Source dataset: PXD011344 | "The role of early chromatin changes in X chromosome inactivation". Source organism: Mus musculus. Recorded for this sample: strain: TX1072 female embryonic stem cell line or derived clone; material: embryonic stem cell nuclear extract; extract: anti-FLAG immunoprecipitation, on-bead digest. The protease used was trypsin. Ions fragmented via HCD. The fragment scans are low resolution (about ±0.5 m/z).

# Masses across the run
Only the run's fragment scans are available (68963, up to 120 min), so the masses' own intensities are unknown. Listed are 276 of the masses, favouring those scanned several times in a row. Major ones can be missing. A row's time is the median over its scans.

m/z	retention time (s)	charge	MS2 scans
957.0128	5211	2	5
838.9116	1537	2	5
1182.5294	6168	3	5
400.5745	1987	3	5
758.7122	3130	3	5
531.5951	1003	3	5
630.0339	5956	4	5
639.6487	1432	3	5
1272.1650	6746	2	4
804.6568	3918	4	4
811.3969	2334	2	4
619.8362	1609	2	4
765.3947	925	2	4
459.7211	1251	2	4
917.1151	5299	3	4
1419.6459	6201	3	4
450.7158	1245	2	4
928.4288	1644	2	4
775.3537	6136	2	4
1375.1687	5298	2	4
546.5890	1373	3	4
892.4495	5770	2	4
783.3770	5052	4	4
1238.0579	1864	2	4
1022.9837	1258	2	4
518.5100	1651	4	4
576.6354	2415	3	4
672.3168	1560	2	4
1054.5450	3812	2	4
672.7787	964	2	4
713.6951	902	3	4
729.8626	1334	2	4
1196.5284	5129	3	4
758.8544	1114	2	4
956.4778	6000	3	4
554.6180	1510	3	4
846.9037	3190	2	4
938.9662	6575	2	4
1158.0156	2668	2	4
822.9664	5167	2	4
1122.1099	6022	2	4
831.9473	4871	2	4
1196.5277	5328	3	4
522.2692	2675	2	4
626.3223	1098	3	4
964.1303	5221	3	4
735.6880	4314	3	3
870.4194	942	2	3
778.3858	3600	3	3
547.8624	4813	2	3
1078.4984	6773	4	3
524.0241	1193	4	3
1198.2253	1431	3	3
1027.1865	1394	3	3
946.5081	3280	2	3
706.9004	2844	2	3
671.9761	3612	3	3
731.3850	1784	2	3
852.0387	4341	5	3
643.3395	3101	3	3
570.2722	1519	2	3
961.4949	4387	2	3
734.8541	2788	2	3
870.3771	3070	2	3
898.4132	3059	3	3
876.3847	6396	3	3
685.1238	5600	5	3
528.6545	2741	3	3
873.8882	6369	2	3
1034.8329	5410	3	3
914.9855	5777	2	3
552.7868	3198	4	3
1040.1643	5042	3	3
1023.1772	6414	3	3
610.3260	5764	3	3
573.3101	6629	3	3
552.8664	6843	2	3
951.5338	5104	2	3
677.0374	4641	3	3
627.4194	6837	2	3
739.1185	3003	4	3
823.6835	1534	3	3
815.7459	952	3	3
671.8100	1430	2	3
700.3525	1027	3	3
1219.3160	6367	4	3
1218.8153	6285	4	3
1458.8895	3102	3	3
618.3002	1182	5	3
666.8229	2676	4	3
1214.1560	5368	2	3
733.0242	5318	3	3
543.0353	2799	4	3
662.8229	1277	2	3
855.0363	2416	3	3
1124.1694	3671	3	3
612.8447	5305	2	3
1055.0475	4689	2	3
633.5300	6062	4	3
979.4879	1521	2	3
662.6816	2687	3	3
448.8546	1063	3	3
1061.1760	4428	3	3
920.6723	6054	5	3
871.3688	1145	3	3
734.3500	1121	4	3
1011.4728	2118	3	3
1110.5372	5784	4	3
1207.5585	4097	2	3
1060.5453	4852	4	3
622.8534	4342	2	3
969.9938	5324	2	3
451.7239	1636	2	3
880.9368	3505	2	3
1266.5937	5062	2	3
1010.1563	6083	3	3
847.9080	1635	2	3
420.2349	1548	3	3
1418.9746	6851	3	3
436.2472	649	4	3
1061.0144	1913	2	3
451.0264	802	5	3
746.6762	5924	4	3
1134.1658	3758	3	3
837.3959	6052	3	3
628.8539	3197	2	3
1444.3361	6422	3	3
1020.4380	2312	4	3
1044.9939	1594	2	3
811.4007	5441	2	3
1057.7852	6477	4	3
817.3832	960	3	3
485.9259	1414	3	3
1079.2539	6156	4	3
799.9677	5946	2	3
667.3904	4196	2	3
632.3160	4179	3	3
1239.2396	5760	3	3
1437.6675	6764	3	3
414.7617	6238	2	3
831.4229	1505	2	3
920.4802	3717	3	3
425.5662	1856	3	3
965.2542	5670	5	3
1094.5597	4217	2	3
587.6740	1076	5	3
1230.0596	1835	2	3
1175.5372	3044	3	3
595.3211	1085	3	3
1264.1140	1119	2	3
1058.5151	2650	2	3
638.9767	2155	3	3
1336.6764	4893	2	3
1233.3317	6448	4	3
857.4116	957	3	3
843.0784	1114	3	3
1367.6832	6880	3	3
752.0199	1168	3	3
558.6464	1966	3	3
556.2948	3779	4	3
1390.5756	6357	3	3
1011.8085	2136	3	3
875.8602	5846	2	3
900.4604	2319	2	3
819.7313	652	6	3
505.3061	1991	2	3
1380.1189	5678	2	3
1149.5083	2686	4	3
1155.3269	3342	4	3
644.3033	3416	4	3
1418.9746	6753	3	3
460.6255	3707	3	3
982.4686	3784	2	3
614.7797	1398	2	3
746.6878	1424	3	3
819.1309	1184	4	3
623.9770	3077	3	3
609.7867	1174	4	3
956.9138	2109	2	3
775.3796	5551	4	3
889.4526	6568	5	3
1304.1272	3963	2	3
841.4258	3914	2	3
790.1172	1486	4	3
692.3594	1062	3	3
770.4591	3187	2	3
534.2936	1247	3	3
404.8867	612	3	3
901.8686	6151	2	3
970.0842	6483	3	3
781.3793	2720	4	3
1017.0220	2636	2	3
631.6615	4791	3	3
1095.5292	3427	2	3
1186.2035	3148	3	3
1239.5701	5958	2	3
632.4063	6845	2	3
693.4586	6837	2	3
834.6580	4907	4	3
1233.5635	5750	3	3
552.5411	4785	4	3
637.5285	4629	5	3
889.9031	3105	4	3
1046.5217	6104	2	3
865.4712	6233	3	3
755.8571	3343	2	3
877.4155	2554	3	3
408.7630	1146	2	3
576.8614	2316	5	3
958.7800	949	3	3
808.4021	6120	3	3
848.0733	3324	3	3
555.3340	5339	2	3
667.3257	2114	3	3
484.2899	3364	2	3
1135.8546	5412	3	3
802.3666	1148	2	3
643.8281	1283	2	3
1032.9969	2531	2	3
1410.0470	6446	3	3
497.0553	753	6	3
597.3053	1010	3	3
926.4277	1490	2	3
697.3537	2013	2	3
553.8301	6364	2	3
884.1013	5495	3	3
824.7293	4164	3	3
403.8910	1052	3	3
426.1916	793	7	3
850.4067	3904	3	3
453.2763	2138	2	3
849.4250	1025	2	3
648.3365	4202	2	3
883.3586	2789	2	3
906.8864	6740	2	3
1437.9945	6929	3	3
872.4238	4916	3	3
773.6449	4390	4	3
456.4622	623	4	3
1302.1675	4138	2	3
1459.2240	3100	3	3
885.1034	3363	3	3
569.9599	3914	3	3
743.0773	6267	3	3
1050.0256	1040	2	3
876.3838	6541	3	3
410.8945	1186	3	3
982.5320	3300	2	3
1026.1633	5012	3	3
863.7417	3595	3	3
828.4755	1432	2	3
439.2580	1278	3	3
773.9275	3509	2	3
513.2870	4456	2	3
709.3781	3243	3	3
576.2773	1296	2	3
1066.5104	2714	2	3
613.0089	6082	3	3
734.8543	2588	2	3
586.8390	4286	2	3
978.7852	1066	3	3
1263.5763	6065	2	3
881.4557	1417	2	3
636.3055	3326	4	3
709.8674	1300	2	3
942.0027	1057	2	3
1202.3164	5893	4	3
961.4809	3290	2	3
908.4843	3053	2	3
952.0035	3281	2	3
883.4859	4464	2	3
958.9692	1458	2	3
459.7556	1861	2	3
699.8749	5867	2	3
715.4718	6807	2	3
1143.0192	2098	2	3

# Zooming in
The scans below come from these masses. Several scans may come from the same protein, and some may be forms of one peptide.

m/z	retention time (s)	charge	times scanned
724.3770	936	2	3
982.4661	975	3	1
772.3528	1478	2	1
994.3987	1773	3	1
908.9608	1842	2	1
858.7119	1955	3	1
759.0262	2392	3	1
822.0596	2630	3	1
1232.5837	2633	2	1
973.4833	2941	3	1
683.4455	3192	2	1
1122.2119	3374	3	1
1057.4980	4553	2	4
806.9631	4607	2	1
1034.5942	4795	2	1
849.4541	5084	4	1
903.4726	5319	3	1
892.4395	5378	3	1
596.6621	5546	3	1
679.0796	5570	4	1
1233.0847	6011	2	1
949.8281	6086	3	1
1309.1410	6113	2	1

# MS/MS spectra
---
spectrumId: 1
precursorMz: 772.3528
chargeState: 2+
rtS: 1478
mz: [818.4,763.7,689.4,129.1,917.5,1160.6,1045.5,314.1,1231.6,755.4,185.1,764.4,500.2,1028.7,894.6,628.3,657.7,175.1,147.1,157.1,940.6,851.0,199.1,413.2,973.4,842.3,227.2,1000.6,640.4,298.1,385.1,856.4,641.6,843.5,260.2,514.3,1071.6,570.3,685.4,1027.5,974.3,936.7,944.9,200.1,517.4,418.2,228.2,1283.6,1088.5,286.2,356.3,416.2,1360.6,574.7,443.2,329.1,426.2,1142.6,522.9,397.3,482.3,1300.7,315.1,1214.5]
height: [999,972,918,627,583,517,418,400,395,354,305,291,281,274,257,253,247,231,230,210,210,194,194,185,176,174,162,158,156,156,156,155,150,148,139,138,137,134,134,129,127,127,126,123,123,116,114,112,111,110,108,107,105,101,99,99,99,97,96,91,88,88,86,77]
Proposed peptide: KAEQLMSDENCFK with an M+1 precursor (firm, 99%)
Matched peaks: 763.7 [parent-NH3^2] | 129.1 [y1-H2O] | 1231.6 [b11-H2O] | 755.4 [y6] | 147.1 [y1] | 973.4 [y8] | 842.3 [y7] | 640.4 [y5] | 570.3 [b5] | 974.3 [y8 13C] | 329.1 [b3] | 397.3 [y3] | 1214.5 [y10]

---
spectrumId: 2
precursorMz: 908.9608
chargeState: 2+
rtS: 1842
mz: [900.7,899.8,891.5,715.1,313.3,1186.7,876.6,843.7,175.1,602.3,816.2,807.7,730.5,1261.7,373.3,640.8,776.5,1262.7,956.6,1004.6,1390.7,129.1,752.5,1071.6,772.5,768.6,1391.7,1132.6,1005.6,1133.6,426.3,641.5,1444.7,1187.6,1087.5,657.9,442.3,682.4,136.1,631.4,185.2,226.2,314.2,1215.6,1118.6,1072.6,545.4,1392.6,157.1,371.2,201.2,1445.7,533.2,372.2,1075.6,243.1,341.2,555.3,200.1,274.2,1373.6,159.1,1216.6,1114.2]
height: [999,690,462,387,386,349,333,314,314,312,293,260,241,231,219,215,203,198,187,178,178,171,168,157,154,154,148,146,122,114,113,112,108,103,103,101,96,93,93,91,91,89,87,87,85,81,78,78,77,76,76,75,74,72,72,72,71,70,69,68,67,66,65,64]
Proposed peptide: WSDNKDDILKGGDVVR (firm, 99%)
Matched peaks: 899.8 [parent-H2O^2] | 715.1 [y13^2] | 1186.7 [y11] | 843.7 [y8] | 175.1 [y1] | 602.3 [y6] | 816.2 [y15^2] | 730.5 [y7] | 373.3 [y3] | 956.6 [y9] | 1071.6 [y10] | 772.5 [y14^2 or b14^2] | 1444.7 [b13] | 1187.6 [y11 13C] | 1087.5 [b9] | 657.9 [y12^2] | 631.4 [b5] | 1215.6 [b10] | 1072.6 [y10 13C] | 545.4 [y5] | 157.1 [y1-H2O] | 371.2 [b3-H2O] | 1445.7 [b13 13C] | 1216.6 [b10 13C]

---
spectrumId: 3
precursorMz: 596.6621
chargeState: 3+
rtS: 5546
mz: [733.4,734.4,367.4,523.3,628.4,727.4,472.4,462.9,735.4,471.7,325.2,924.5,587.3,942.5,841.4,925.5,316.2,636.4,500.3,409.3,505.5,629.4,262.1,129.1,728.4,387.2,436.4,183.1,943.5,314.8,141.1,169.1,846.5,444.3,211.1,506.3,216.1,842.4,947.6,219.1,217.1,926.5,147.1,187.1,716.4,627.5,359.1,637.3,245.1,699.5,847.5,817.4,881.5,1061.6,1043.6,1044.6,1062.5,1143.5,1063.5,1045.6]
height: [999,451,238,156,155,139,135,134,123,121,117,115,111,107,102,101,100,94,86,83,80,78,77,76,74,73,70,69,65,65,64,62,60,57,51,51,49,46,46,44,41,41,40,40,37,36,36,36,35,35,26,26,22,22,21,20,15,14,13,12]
Proposed peptide: APFALQVNTLPLNFDK (firm, 99%)
Matched peaks: 733.4 [y6] | 734.4 [y6 13C] | 367.4 [y6^2] | 523.3 [y4] | 628.4 [b6] | 727.4 [b7] | 462.9 [b9-H2O^2] | 471.7 [b9^2] | 924.5 [b9-H2O] | 942.5 [b9] | 841.4 [b8] | 316.2 [b3] | 636.4 [y5] | 500.3 [b5] | 409.3 [y3] | 629.4 [b6 13C] | 129.1 [y1-H2O] | 728.4 [b7 13C] | 387.2 [b4] | 943.5 [b9 13C] | 141.1 [a2] | 169.1 [b2] | 846.5 [y7] | 842.4 [b8 13C] | 947.6 [y8] | 147.1 [y1] | 716.4 [y6-NH3] | 637.3 [y5 13C] | 245.1 [y2-NH3] | 699.5 [a7] | 847.5 [y7 13C] | 1061.6 [y9] | 1043.6 [y9-H2O] | 1062.5 [y9 13C]

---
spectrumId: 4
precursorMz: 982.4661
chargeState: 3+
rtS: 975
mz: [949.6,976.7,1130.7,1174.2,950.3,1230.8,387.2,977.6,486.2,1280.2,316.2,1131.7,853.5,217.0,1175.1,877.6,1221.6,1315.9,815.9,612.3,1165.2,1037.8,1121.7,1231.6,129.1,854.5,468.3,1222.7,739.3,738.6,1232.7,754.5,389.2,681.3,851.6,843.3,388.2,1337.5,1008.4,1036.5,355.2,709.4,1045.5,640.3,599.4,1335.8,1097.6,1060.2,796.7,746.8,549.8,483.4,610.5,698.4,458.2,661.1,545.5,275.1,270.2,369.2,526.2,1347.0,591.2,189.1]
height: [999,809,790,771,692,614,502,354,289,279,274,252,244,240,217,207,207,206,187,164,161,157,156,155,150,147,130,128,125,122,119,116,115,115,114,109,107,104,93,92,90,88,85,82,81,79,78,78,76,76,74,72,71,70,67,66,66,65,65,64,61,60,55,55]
Proposed peptide: SEVAVLSPEKAENDDTYKDDVNHNQK (firm, 99%)
Matched peaks: 976.7 [parent-H2O^3] | 1130.7 [y19^2] | 1174.2 [y20^2] | 1230.8 [y21^2] | 387.2 [b4] | 486.2 [b5] | 1280.2 [y22^2] | 316.2 [b3] | 853.5 [y14^2] | 217.0 [b2] | 877.6 [y23^3] | 1221.6 [y21-H2O^2] | 1315.9 [y23^2] | 1165.2 [y20-H2O^2] | 129.1 [y1-H2O] | 468.3 [b5-H2O] | 739.3 [y6] | 389.2 [y3] | 681.3 [y11^2] | 843.3 [b16^2] | 388.2 [b4 13C] | 640.3 [y5] | 599.4 [b6] | 1097.6 [y9] | 796.7 [y13^2] | 458.2 [a5] | 275.1 [y2] | 369.2 [b4-H2O] | 526.2 [y4] | 189.1 [a2]

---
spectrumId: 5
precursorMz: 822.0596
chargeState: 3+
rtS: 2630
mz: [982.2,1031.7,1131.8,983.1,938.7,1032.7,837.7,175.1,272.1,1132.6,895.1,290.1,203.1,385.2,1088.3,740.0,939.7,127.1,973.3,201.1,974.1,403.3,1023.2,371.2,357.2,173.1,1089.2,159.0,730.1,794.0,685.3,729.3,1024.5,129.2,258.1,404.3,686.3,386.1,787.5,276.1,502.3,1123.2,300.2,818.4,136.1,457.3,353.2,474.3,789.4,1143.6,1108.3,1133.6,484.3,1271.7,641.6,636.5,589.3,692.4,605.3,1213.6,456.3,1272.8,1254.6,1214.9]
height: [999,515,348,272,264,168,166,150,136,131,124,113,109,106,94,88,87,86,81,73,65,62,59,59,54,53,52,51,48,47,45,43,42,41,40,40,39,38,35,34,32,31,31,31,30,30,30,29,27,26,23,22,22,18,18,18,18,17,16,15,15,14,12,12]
Proposed peptide: AMSLVSSDSEGEQNELRNLQEK (firm, 99%)
Matched peaks: 982.2 [y17^2] | 1031.7 [y18^2] | 1131.8 [y20^2] | 938.7 [y16^2] | 837.7 [y14^2] | 175.1 [a2] | 272.1 [b3-H2O] | 895.1 [y15^2] | 290.1 [b3] | 203.1 [b2] | 385.2 [b4-H2O] | 1088.3 [y19^2] | 973.3 [y17-H2O^2 or y17-NH3^2] | 403.3 [b4] | 794.0 [y13^2] | 729.3 [y12^2] | 129.2 [y1-H2O] | 258.1 [y2-H2O] | 787.5 [y6] | 276.1 [y2] | 502.3 [b5] | 474.3 [a5] | 1143.6 [y9] | 484.3 [b5-H2O] | 1271.7 [y10] | 589.3 [b6] | 1272.8 [y10 13C]

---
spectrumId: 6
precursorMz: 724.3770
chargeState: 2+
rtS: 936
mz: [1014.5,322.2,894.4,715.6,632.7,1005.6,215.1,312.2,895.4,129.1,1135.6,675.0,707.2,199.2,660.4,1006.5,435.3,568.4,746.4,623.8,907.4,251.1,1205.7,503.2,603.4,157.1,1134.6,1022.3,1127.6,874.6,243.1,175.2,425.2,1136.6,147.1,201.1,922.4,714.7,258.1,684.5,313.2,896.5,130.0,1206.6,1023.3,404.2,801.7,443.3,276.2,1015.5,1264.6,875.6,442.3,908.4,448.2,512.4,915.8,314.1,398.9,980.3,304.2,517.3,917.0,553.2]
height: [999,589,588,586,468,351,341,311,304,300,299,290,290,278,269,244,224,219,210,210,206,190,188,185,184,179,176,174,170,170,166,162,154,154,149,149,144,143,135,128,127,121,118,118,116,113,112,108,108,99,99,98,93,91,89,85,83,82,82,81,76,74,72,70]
Proposed peptide: ELAEMQTQLKEK (firm, 99%)
Matched peaks: 715.6 [parent-H2O^2] | 1005.6 [y8] | 215.1 [a2] | 129.1 [y1-H2O] | 1006.5 [y8 13C] | 746.4 [y6] | 1205.7 [y10] | 503.2 [y8^2] | 603.4 [y10^2] | 1134.6 [y9] | 874.6 [y7] | 243.1 [b2] | 425.2 [b4-H2O] | 147.1 [y1] | 258.1 [y2-H2O] | 1206.6 [y10 13C] | 404.2 [y3] | 443.3 [b4] | 276.2 [y2] | 875.6 [y7 13C] | 517.3 [y4]

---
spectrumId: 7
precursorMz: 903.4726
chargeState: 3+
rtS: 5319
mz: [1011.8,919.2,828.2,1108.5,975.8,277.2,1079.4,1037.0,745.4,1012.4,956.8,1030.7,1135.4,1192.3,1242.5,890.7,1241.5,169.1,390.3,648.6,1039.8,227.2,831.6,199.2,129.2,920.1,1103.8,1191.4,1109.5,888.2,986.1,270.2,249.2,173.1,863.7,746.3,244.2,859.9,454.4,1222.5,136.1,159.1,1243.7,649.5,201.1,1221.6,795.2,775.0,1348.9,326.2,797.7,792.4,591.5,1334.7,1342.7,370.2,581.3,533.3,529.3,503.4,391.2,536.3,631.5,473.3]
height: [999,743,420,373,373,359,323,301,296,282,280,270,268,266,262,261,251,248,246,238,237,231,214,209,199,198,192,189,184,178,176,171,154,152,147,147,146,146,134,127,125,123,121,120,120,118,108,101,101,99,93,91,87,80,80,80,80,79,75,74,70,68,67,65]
Proposed peptide: LYLLQQIGPNSFLIGGDSPDNKYR (firm, 99%)
Matched peaks: 919.2 [y17^2] | 1108.5 [y10] | 975.8 [y18^2] | 277.2 [b2] | 1030.7 [y19-H2O^2] | 890.7 [y16^2] | 390.3 [b3] | 1039.8 [y19^2] | 1103.8 [y20^2] | 1109.5 [y10 13C] | 249.2 [a2] | 136.1 [imm Y] | 1221.6 [y11] | 792.4 [y6] | 1334.7 [y12] | 503.4 [b4] | 391.2 [b3 13C] | 631.5 [b5]

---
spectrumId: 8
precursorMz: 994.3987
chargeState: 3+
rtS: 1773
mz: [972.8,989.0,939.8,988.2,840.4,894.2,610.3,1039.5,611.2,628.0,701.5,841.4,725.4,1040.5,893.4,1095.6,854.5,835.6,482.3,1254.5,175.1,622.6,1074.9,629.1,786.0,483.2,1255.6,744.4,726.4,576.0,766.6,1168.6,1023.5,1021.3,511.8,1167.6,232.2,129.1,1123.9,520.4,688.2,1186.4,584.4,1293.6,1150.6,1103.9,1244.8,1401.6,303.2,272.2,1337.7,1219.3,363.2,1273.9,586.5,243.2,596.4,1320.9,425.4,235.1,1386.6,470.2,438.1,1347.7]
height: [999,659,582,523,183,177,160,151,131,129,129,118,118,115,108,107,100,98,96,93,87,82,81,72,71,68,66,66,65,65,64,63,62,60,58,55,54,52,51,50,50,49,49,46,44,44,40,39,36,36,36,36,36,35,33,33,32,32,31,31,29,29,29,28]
Proposed peptide: STCHNQNSM[+15.9949]SICEEFSQQADDKGCFR (firm, 99%)
Matched peaks: 988.2 [parent-H2O^3] | 840.4 [y7] | 610.3 [y5] | 1039.5 [y9] | 628.0 [y11^2] | 701.5 [y12^2] | 841.4 [y7 13C] | 725.4 [y6] | 1040.5 [y9 13C] | 893.4 [y8-H2O] | 854.5 [b8-H2O] | 482.3 [y4] | 1254.5 [y11] | 175.1 [y1] | 1255.6 [y11 13C] | 1167.6 [y10] | 520.4 [y9^2] | 1186.4 [b21^2] | 584.4 [y10^2] | 1150.6 [y10-NH3] | 1401.6 [y12] | 272.2 [b5^2] | 363.2 [y6^2] | 425.4 [y3]

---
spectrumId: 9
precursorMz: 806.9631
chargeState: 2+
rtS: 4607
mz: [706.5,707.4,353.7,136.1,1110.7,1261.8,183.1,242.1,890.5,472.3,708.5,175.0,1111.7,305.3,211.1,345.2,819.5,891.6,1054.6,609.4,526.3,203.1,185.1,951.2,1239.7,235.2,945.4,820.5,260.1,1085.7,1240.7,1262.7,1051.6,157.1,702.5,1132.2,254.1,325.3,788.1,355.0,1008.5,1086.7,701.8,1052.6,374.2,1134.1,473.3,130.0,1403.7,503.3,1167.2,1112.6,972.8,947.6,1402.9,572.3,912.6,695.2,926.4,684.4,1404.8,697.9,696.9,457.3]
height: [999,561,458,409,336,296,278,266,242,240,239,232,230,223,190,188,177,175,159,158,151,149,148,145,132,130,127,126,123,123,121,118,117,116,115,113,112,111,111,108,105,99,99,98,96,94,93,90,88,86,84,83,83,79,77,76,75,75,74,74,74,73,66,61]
Proposed peptide: not identified

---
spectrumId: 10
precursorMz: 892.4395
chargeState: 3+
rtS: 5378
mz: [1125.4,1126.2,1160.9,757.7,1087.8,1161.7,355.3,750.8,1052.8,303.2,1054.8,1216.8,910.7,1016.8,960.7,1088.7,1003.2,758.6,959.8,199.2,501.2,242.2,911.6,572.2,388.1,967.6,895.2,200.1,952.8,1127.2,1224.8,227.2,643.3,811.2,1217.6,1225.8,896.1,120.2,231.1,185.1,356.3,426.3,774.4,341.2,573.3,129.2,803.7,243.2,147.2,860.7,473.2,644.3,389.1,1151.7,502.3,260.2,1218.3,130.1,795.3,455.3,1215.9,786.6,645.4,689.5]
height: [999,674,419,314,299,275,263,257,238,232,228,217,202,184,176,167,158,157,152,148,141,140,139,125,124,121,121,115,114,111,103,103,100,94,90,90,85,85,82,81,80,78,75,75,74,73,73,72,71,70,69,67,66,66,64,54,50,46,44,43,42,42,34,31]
Proposed peptide: LLQAPFTDCGDGPMLRLEELGDQR with an M+1 precursor (good, 90%)
Matched peaks: 1125.4 [y20^2] | 1160.9 [y21^2] | 757.7 [y13^2] | 355.3 [b3] | 750.8 [y20^3] | 303.2 [y2] | 1003.2 [y18^2] | 959.8 [y8] | 199.2 [a2] | 895.2 [y16^2] | 952.8 [y17^2] | 1224.8 [y22^2] | 227.2 [b2] | 120.2 [imm F] | 356.3 [b3 13C] | 426.3 [b4] | 774.4 [y21^3] | 1151.7 [y21-H2O^2] | 1215.9 [y22-H2O^2]

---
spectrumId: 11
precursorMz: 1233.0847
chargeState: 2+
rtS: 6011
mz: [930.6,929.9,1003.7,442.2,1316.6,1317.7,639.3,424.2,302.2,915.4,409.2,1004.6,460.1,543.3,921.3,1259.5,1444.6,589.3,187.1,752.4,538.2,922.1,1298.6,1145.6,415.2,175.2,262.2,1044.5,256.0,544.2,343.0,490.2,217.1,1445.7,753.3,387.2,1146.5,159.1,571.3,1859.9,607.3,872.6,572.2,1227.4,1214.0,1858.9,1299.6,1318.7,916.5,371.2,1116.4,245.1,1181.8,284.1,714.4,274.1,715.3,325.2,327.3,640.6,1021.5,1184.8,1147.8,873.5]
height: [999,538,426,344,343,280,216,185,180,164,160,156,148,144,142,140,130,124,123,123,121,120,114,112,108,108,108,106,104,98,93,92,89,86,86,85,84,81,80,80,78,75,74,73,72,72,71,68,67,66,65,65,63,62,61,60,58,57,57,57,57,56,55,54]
Proposed peptide: SVDSAFPFGLQGNTEYLTEFSR (firm, 99%)
Matched peaks: 929.9 [y16^2] | 1003.7 [y17^2] | 442.2 [b5-H2O] | 1316.6 [y11] | 1317.7 [y11 13C] | 639.3 [y5] | 302.2 [b3] | 915.4 [y7] | 409.2 [y3] | 460.1 [b5] | 1259.5 [y10] | 1444.6 [y12] | 589.3 [b6-H2O] | 187.1 [b2] | 752.4 [y6] | 538.2 [y4] | 1298.6 [y11-H2O] | 1145.6 [y9] | 175.2 [y1] | 262.2 [y2] | 1044.5 [y8] | 1445.7 [y12 13C] | 1146.5 [y9 13C] | 159.1 [a2] | 1859.9 [y16 13C] | 607.3 [b6] | 872.6 [y15-H2O^2] | 1858.9 [y16] | 916.5 [y7 13C] | 371.2 [b4-H2O] | 245.1 [y2-NH3] | 284.1 [b3-H2O] | 274.1 [a3] | 1021.5 [b10]

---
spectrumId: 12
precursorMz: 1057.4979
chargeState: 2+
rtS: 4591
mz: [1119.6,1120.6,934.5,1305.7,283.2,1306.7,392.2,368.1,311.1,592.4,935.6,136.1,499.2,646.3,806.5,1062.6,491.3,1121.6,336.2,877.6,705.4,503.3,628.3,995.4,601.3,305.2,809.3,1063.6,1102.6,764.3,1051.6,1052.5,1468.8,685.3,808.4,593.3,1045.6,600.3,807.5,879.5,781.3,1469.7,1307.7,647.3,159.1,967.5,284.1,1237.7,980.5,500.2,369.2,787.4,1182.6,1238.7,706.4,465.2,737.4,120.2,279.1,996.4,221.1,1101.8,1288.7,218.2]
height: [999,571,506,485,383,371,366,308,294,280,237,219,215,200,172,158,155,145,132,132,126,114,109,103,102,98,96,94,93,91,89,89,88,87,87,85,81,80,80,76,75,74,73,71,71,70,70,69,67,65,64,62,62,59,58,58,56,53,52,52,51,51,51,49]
Proposed peptide: no confident match

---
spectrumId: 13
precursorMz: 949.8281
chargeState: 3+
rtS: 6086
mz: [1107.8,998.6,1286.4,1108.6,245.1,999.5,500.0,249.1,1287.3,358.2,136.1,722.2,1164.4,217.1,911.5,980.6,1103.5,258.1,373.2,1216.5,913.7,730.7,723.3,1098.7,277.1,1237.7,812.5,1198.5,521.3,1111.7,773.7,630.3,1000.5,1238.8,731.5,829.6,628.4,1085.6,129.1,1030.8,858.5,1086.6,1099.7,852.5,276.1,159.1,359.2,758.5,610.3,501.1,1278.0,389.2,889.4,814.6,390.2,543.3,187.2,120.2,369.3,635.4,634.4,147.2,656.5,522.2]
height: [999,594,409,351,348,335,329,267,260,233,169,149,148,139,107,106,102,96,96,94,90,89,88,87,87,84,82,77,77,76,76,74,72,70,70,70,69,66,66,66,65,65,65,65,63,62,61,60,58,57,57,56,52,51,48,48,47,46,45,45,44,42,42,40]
Proposed peptide: YIPFLPGTGRDIDTCSIPGVDQLIEK (firm, 99%)
Matched peaks: 1107.8 [y21^2] | 998.6 [y9] | 1286.4 [y24^2] | 999.5 [y9 13C] | 500.0 [y9^2] | 249.1 [a2] | 136.1 [imm Y] | 1164.4 [y22^2] | 258.1 [y2-H2O] | 373.2 [y6^2] | 1098.7 [y21-H2O^2] | 277.1 [b2] | 1237.7 [y23^2] | 1198.5 [y11] | 521.3 [b4] | 1111.7 [y10] | 630.3 [y5] | 1085.6 [b10-NH3] | 129.1 [y1-H2O] | 1030.8 [y19^2] | 276.1 [y2] | 389.2 [y3] | 889.4 [b8] | 120.2 [imm F] | 634.4 [b5] | 147.2 [y1]

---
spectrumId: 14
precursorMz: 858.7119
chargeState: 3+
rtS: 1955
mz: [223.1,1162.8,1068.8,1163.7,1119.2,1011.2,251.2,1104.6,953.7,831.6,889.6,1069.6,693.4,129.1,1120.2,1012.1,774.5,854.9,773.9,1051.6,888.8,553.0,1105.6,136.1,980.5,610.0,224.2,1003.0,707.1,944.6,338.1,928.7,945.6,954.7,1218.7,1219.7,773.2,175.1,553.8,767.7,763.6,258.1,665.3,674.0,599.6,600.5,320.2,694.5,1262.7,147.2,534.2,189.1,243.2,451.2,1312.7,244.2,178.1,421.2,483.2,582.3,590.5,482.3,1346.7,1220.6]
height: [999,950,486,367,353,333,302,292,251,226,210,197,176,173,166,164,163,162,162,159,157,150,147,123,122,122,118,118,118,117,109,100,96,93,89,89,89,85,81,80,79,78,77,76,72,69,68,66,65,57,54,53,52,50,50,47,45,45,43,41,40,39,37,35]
Proposed peptide: SYSTDDEDDSLQNPGKEGGQLYR (firm, 99%)
Matched peaks: 223.1 [a2] | 1162.8 [y21^2] | 1068.8 [y19^2] | 1119.2 [y20^2 or b21^2] | 1011.2 [y18^2] | 251.2 [b2] | 1104.6 [y10] | 953.7 [y17^2] | 831.6 [y15^2] | 693.4 [y6] | 773.9 [y14^2] | 888.8 [y16^2] | 553.0 [y10^2] | 1105.6 [y10 13C] | 136.1 [imm Y] | 610.0 [y11^2] | 944.6 [y17-H2O^2] | 338.1 [y2 or b3] | 1218.7 [y11] | 175.1 [y1] | 674.0 [y12^2] | 694.5 [y6 13C] | 451.2 [y3] | 421.2 [b4-H2O] | 1346.7 [y12]

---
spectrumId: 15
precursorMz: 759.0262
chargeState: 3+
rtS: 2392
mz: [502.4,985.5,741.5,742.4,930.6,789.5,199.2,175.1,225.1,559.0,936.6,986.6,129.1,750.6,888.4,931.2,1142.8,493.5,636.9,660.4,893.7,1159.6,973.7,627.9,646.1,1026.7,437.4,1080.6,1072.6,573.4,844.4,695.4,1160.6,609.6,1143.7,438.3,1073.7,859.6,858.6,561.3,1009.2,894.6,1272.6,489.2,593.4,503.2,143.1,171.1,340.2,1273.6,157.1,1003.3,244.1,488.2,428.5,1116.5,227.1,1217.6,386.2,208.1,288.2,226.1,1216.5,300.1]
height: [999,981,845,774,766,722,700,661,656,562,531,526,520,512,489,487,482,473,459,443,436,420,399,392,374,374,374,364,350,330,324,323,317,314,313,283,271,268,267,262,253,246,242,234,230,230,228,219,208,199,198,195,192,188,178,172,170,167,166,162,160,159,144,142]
Proposed peptide: SHDFYSHELSSPVESPTSLR (firm, 99%)
Matched peaks: 502.4 [b8^2] | 985.5 [y9] | 789.5 [y7] | 175.1 [y1] | 225.1 [b2] | 559.0 [b9^2] | 986.6 [y9 13C] | 888.4 [y8] | 493.5 [y9^2] | 636.9 [y12^2] | 660.4 [y6] | 1159.6 [y11] | 646.1 [b11^2 or y17^3] | 1072.6 [y10] | 573.4 [y5] | 1160.6 [y11 13C] | 1073.7 [y10 13C] | 1272.6 [y12] | 593.4 [b10-H2O^2] | 171.1 [b3^2] | 340.2 [b3] | 1273.6 [y12 13C] | 157.1 [y1-H2O] | 1003.3 [b8] | 244.1 [b4^2] | 1116.5 [b9] | 208.1 [b2-NH3] | 288.2 [y2]

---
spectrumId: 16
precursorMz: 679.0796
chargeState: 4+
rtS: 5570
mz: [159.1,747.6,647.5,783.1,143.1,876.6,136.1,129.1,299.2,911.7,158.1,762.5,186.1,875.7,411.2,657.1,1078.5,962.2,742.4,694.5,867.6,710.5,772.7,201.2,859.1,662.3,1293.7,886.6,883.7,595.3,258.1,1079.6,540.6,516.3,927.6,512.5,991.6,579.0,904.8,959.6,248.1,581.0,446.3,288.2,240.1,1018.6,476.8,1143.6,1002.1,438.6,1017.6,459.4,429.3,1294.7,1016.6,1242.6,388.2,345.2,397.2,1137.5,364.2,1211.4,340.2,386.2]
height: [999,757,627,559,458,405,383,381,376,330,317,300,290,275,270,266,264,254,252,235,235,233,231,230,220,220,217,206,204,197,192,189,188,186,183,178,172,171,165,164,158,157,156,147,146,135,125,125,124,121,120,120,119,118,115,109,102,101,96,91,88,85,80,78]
Proposed peptide: NALFCLETAWASISQSQESHVYTK (firm, 99%)
Matched peaks: 159.1 [imm W] | 747.6 [y13^2] | 647.5 [y5 or y11^2] | 783.1 [y14^2] | 136.1 [imm Y] | 129.1 [y1-H2O] | 299.2 [b3] | 911.7 [y16^2] | 158.1 [a2] | 186.1 [b2] | 411.2 [y3] | 1078.5 [y9] | 962.2 [y17^2] | 662.3 [b6] | 1293.7 [y11] | 1079.6 [y9 13C] | 991.6 [y8] | 248.1 [y2] | 446.3 [b4] | 1017.6 [y18-H2O^2] | 1294.7 [y11 13C]

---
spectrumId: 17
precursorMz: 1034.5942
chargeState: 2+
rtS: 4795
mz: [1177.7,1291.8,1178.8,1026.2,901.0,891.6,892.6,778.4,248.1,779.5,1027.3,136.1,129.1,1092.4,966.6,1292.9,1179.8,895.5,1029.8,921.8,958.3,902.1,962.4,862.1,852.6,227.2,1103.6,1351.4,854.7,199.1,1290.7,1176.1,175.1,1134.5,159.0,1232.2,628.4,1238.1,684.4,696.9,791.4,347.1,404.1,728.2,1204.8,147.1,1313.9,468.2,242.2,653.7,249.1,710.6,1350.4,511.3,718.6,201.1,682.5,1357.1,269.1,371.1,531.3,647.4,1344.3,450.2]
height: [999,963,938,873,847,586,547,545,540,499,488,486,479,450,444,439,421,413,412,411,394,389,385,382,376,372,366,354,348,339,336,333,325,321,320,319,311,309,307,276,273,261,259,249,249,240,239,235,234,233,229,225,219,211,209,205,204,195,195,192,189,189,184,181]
Proposed peptide: LLLQEVRLPDLPGNYVTK (firm, 99%)
Matched peaks: 1177.7 [b10] | 1178.8 [b10 13C] | 891.6 [y8] | 778.4 [y7] | 248.1 [y2] | 136.1 [imm Y] | 129.1 [y1-H2O] | 852.6 [b7] | 227.2 [b2] | 1103.6 [y10] | 199.1 [a2] | 1290.7 [b11] | 347.1 [y3] | 147.1 [y1] | 468.2 [b4] | 450.2 [b4-H2O]

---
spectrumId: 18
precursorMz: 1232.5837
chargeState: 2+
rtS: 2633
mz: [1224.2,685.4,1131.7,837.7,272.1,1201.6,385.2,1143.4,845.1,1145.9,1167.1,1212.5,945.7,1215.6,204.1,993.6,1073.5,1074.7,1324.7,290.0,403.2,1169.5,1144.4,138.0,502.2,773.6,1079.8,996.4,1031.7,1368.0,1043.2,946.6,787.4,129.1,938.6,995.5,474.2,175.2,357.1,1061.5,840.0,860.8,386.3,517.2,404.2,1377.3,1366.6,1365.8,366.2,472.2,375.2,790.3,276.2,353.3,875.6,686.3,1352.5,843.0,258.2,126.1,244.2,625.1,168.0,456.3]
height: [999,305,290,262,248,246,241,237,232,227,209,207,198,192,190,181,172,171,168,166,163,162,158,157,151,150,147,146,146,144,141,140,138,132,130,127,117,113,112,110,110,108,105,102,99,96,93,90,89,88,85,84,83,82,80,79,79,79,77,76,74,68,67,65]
Same neutral mass as scan 5, in a different charge state and at about the same time. The peaks in common include that scan's b4, b5, y2, y6, y9, y16^2, y18^2 and y20^2.
Proposed peptide: AMSLVSSDSEGEQNELRNLQEK (firm, 99%)
Matched peaks: 1131.7 [y20^2] | 272.1 [b3-H2O] | 385.2 [b4-H2O] | 1143.4 [y9] | 290.0 [b3] | 403.2 [b4] | 1144.4 [y9 13C] | 502.2 [b5] | 1031.7 [y18^2] | 787.4 [y6] | 129.1 [y1-H2O] | 938.6 [y16^2] | 474.2 [a5] | 175.2 [a2] | 517.2 [y4] | 375.2 [a4] | 276.2 [y2] | 258.2 [y2-H2O]

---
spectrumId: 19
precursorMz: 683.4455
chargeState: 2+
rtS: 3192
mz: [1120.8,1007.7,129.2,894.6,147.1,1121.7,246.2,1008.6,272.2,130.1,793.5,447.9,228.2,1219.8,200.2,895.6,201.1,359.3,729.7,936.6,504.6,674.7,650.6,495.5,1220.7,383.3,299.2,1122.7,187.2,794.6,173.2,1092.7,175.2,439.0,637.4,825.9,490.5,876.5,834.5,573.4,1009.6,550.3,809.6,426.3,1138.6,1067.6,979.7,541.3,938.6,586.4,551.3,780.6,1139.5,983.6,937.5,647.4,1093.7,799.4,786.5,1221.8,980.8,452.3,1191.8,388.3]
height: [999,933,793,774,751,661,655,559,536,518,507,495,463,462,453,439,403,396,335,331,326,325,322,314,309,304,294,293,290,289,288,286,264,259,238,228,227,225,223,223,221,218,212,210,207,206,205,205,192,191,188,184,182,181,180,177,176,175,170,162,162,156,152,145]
Proposed peptide: LLRPVVDTILVK (firm, 99%)
Matched peaks: 1120.8 [b10] | 1007.7 [b9] | 129.2 [y1-H2O] | 894.6 [b8] | 147.1 [y1] | 1121.7 [b10 13C] | 246.2 [y2] | 1008.6 [b9 13C] | 793.5 [b7] | 447.9 [b8^2] | 228.2 [y2-H2O] | 1219.8 [b11] | 895.6 [b8 13C] | 359.3 [y3] | 504.6 [b9^2] | 674.7 [parent-H2O^2] | 1220.7 [b11 13C] | 383.3 [b3] | 794.6 [b7 13C] | 1092.7 [a10] | 876.5 [b8-H2O] | 573.4 [y5] | 979.7 [a9] | 983.6 [y9] | 452.3 [a4] | 1191.8 [a11]

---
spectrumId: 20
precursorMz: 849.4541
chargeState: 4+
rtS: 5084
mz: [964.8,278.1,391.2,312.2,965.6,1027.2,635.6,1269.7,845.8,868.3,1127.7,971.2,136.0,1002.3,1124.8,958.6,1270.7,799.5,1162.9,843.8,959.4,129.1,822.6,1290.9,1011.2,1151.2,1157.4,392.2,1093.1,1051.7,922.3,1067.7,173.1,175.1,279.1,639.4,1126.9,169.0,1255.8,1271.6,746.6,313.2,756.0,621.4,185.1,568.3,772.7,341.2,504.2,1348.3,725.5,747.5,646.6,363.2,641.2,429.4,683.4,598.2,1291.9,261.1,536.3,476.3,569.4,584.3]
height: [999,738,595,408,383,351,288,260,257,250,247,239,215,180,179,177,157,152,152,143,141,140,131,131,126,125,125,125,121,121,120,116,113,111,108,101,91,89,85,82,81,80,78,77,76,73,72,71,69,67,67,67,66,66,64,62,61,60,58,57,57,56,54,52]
Proposed peptide: YNILPVADGKAPFALQVNTLPLNFDKAGDHR (good, 90%)
Matched peaks: 964.8 [y27^3] | 278.1 [b2] | 391.2 [b3] | 312.2 [y2] | 635.6 [y11^2] | 1269.7 [y11] | 136.0 [imm Y] | 1002.3 [y28^3] | 1270.7 [y11 13C] | 799.5 [y14^2] | 1162.9 [y21^2] | 392.2 [b3 13C] | 175.1 [y1] | 1126.9 [y20^2] | 504.2 [b4] | 363.2 [a3] | 261.1 [b2-NH3] | 536.3 [b10^2] | 476.3 [a4] | 584.3 [b5-NH3]

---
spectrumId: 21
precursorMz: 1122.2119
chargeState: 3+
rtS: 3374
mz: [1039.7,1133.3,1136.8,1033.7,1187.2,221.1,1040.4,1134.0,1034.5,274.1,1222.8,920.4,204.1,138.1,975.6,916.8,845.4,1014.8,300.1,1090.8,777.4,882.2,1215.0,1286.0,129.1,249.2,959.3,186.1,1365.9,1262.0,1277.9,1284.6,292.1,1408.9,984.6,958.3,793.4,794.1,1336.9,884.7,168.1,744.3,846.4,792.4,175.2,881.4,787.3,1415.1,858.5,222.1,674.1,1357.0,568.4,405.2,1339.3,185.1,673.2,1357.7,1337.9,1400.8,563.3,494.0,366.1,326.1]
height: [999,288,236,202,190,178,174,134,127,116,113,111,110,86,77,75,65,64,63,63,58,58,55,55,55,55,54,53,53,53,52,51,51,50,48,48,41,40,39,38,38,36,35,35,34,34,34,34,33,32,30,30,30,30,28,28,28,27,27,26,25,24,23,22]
Proposed peptide: TFPSDSGTQATPDLLKGQQELTQQTNEETAK with an M+1 precursor (fair, 75%)
Matched peaks: 221.1 [a2] | 1222.8 [b23^2] | 920.4 [y8] | 129.1 [y1-H2O] | 249.2 [b2] | 1408.9 [y26^2] | 793.4 [b8] | 1336.9 [y24^2] | 792.4 [y7]

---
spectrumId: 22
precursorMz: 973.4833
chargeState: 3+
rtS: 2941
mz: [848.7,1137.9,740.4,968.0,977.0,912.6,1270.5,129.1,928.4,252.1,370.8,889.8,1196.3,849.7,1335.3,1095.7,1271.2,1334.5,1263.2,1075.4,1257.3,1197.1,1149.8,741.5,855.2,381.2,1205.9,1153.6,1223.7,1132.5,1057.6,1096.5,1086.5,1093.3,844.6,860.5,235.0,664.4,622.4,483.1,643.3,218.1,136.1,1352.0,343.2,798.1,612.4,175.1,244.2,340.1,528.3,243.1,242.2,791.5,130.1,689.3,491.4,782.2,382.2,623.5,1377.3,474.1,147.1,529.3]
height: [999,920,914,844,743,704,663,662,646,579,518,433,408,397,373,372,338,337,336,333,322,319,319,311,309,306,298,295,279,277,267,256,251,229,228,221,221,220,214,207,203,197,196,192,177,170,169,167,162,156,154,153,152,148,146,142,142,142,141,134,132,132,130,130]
Proposed peptide: HNKELQTMLKPGGQVDGDEALEFYAK (firm, 99%)
Matched peaks: 848.7 [y16^2] | 912.6 [y17^2] | 1270.5 [y23^2] | 129.1 [y1-H2O] | 252.1 [b2] | 889.8 [y24^3] | 1196.3 [b22^2] | 1095.7 [b9] | 1334.5 [y24^2] | 1075.4 [b20^2] | 1257.3 [y11] | 381.2 [y3] | 1205.9 [y22^2] | 1223.7 [b10] | 235.0 [b2-NH3] | 622.4 [b5] | 218.1 [y2] | 136.1 [imm Y] | 612.4 [b10^2 or b17^3] | 528.3 [y4] | 689.3 [b12^2] | 782.2 [b14^2] | 147.1 [y1]

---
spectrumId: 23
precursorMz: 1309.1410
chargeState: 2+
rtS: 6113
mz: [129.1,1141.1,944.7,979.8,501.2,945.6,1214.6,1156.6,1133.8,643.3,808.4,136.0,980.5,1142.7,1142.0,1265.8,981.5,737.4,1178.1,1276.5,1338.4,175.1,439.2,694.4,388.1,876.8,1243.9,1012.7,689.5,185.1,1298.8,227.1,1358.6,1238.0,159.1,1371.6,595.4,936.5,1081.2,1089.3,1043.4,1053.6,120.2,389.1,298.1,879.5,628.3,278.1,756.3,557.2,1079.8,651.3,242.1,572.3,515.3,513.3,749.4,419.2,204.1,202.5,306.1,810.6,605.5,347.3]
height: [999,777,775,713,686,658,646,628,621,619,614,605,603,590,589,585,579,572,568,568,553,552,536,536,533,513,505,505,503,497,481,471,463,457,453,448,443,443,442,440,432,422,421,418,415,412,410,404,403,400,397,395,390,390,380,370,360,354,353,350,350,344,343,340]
Proposed peptide: no peptide assigned

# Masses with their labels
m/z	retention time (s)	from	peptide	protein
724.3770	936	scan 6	ELAEMQTQLKEK	Cgnl1
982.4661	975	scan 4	SEVAVLSPEKAENDDTYKDDVNHNQK	Map3k1
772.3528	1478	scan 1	KAEQLMSDENCFK with an M+1 precursor	Sin3a
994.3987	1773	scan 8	STCHNQNSM[+15.9949]SICEEFSQQADDKGCFR	Pzp
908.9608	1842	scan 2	WSDNKDDILKGGDVVR	Itpr1
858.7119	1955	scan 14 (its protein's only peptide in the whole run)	SYSTDDEDDSLQNPGKEGGQLYR	Plch1 (rests on one peptide)
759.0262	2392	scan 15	SHDFYSHELSSPVESPTSLR	a variant or close relative of Map3k1
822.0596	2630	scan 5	AMSLVSSDSEGEQNELRNLQEK	Itpr1
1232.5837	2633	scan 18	AMSLVSSDSEGEQNELRNLQEK	Itpr1
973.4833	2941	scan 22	HNKELQTMLKPGGQVDGDEALEFYAK	Itpr1
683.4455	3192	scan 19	LLRPVVDTILVK	Map3k1
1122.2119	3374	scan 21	TFPSDSGTQATPDLLKGQQELTQQTNEETAK with an M+1 precursor (uncertain)	a variant or close relative of Cgnl1, if the peptide is right
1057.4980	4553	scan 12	not assigned	-
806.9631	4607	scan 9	not assigned	-
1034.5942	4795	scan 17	LLLQEVRLPDLPGNYVTK	Pzp
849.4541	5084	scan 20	YNILPVADGKAPFALQVNTLPLNFDKAGDHR	Pzp
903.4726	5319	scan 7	LYLLQQIGPNSFLIGGDSPDNKYR	Map3k1
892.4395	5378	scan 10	LLQAPFTDCGDGPMLRLEELGDQR with an M+1 precursor	Itpr1
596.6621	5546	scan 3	APFALQVNTLPLNFDK	Pzp
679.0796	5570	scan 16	NALFCLETAWASISQSQESHVYTK	Pzp
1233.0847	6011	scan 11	SVDSAFPFGLQGNTEYLTEFSR	Cgnl1
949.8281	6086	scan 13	YIPFLPGTGRDIDTCSIPGVDQLIEK	Cgnl1
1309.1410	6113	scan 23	not assigned	-

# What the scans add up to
- Scans 2, 5, 10, 18 and 22: 4 peptides of Inositol 1,4,5-trisphosphate-gated calcium channel ITPR1 (Itpr1, P11881). These scans cover residues 226-241, 522-545, 2165-2190 and 2679-2700 of its 2749 residues.
- Scans 3, 8, 16, 17 and 20: 5 peptides of Pregnancy zone protein (Pzp, Q61838). These scans cover residues 275-300, 1136-1159, 1316-1333 and 1348-1378 of its 1495 residues.
- Scans 4, 7, 15 and 19: 4 peptides of Mitogen-activated protein kinase kinase kinase 1 (Map3k1, P53349) or of its close relatives.
- Scans 6, 11 and 13: 3 peptides of Cingulin-like protein 1 (Cgnl1, Q6AW69). These scans cover residues 335-360, 389-410 and 981-992 of its 1297 residues. Scan 21 may belong here too.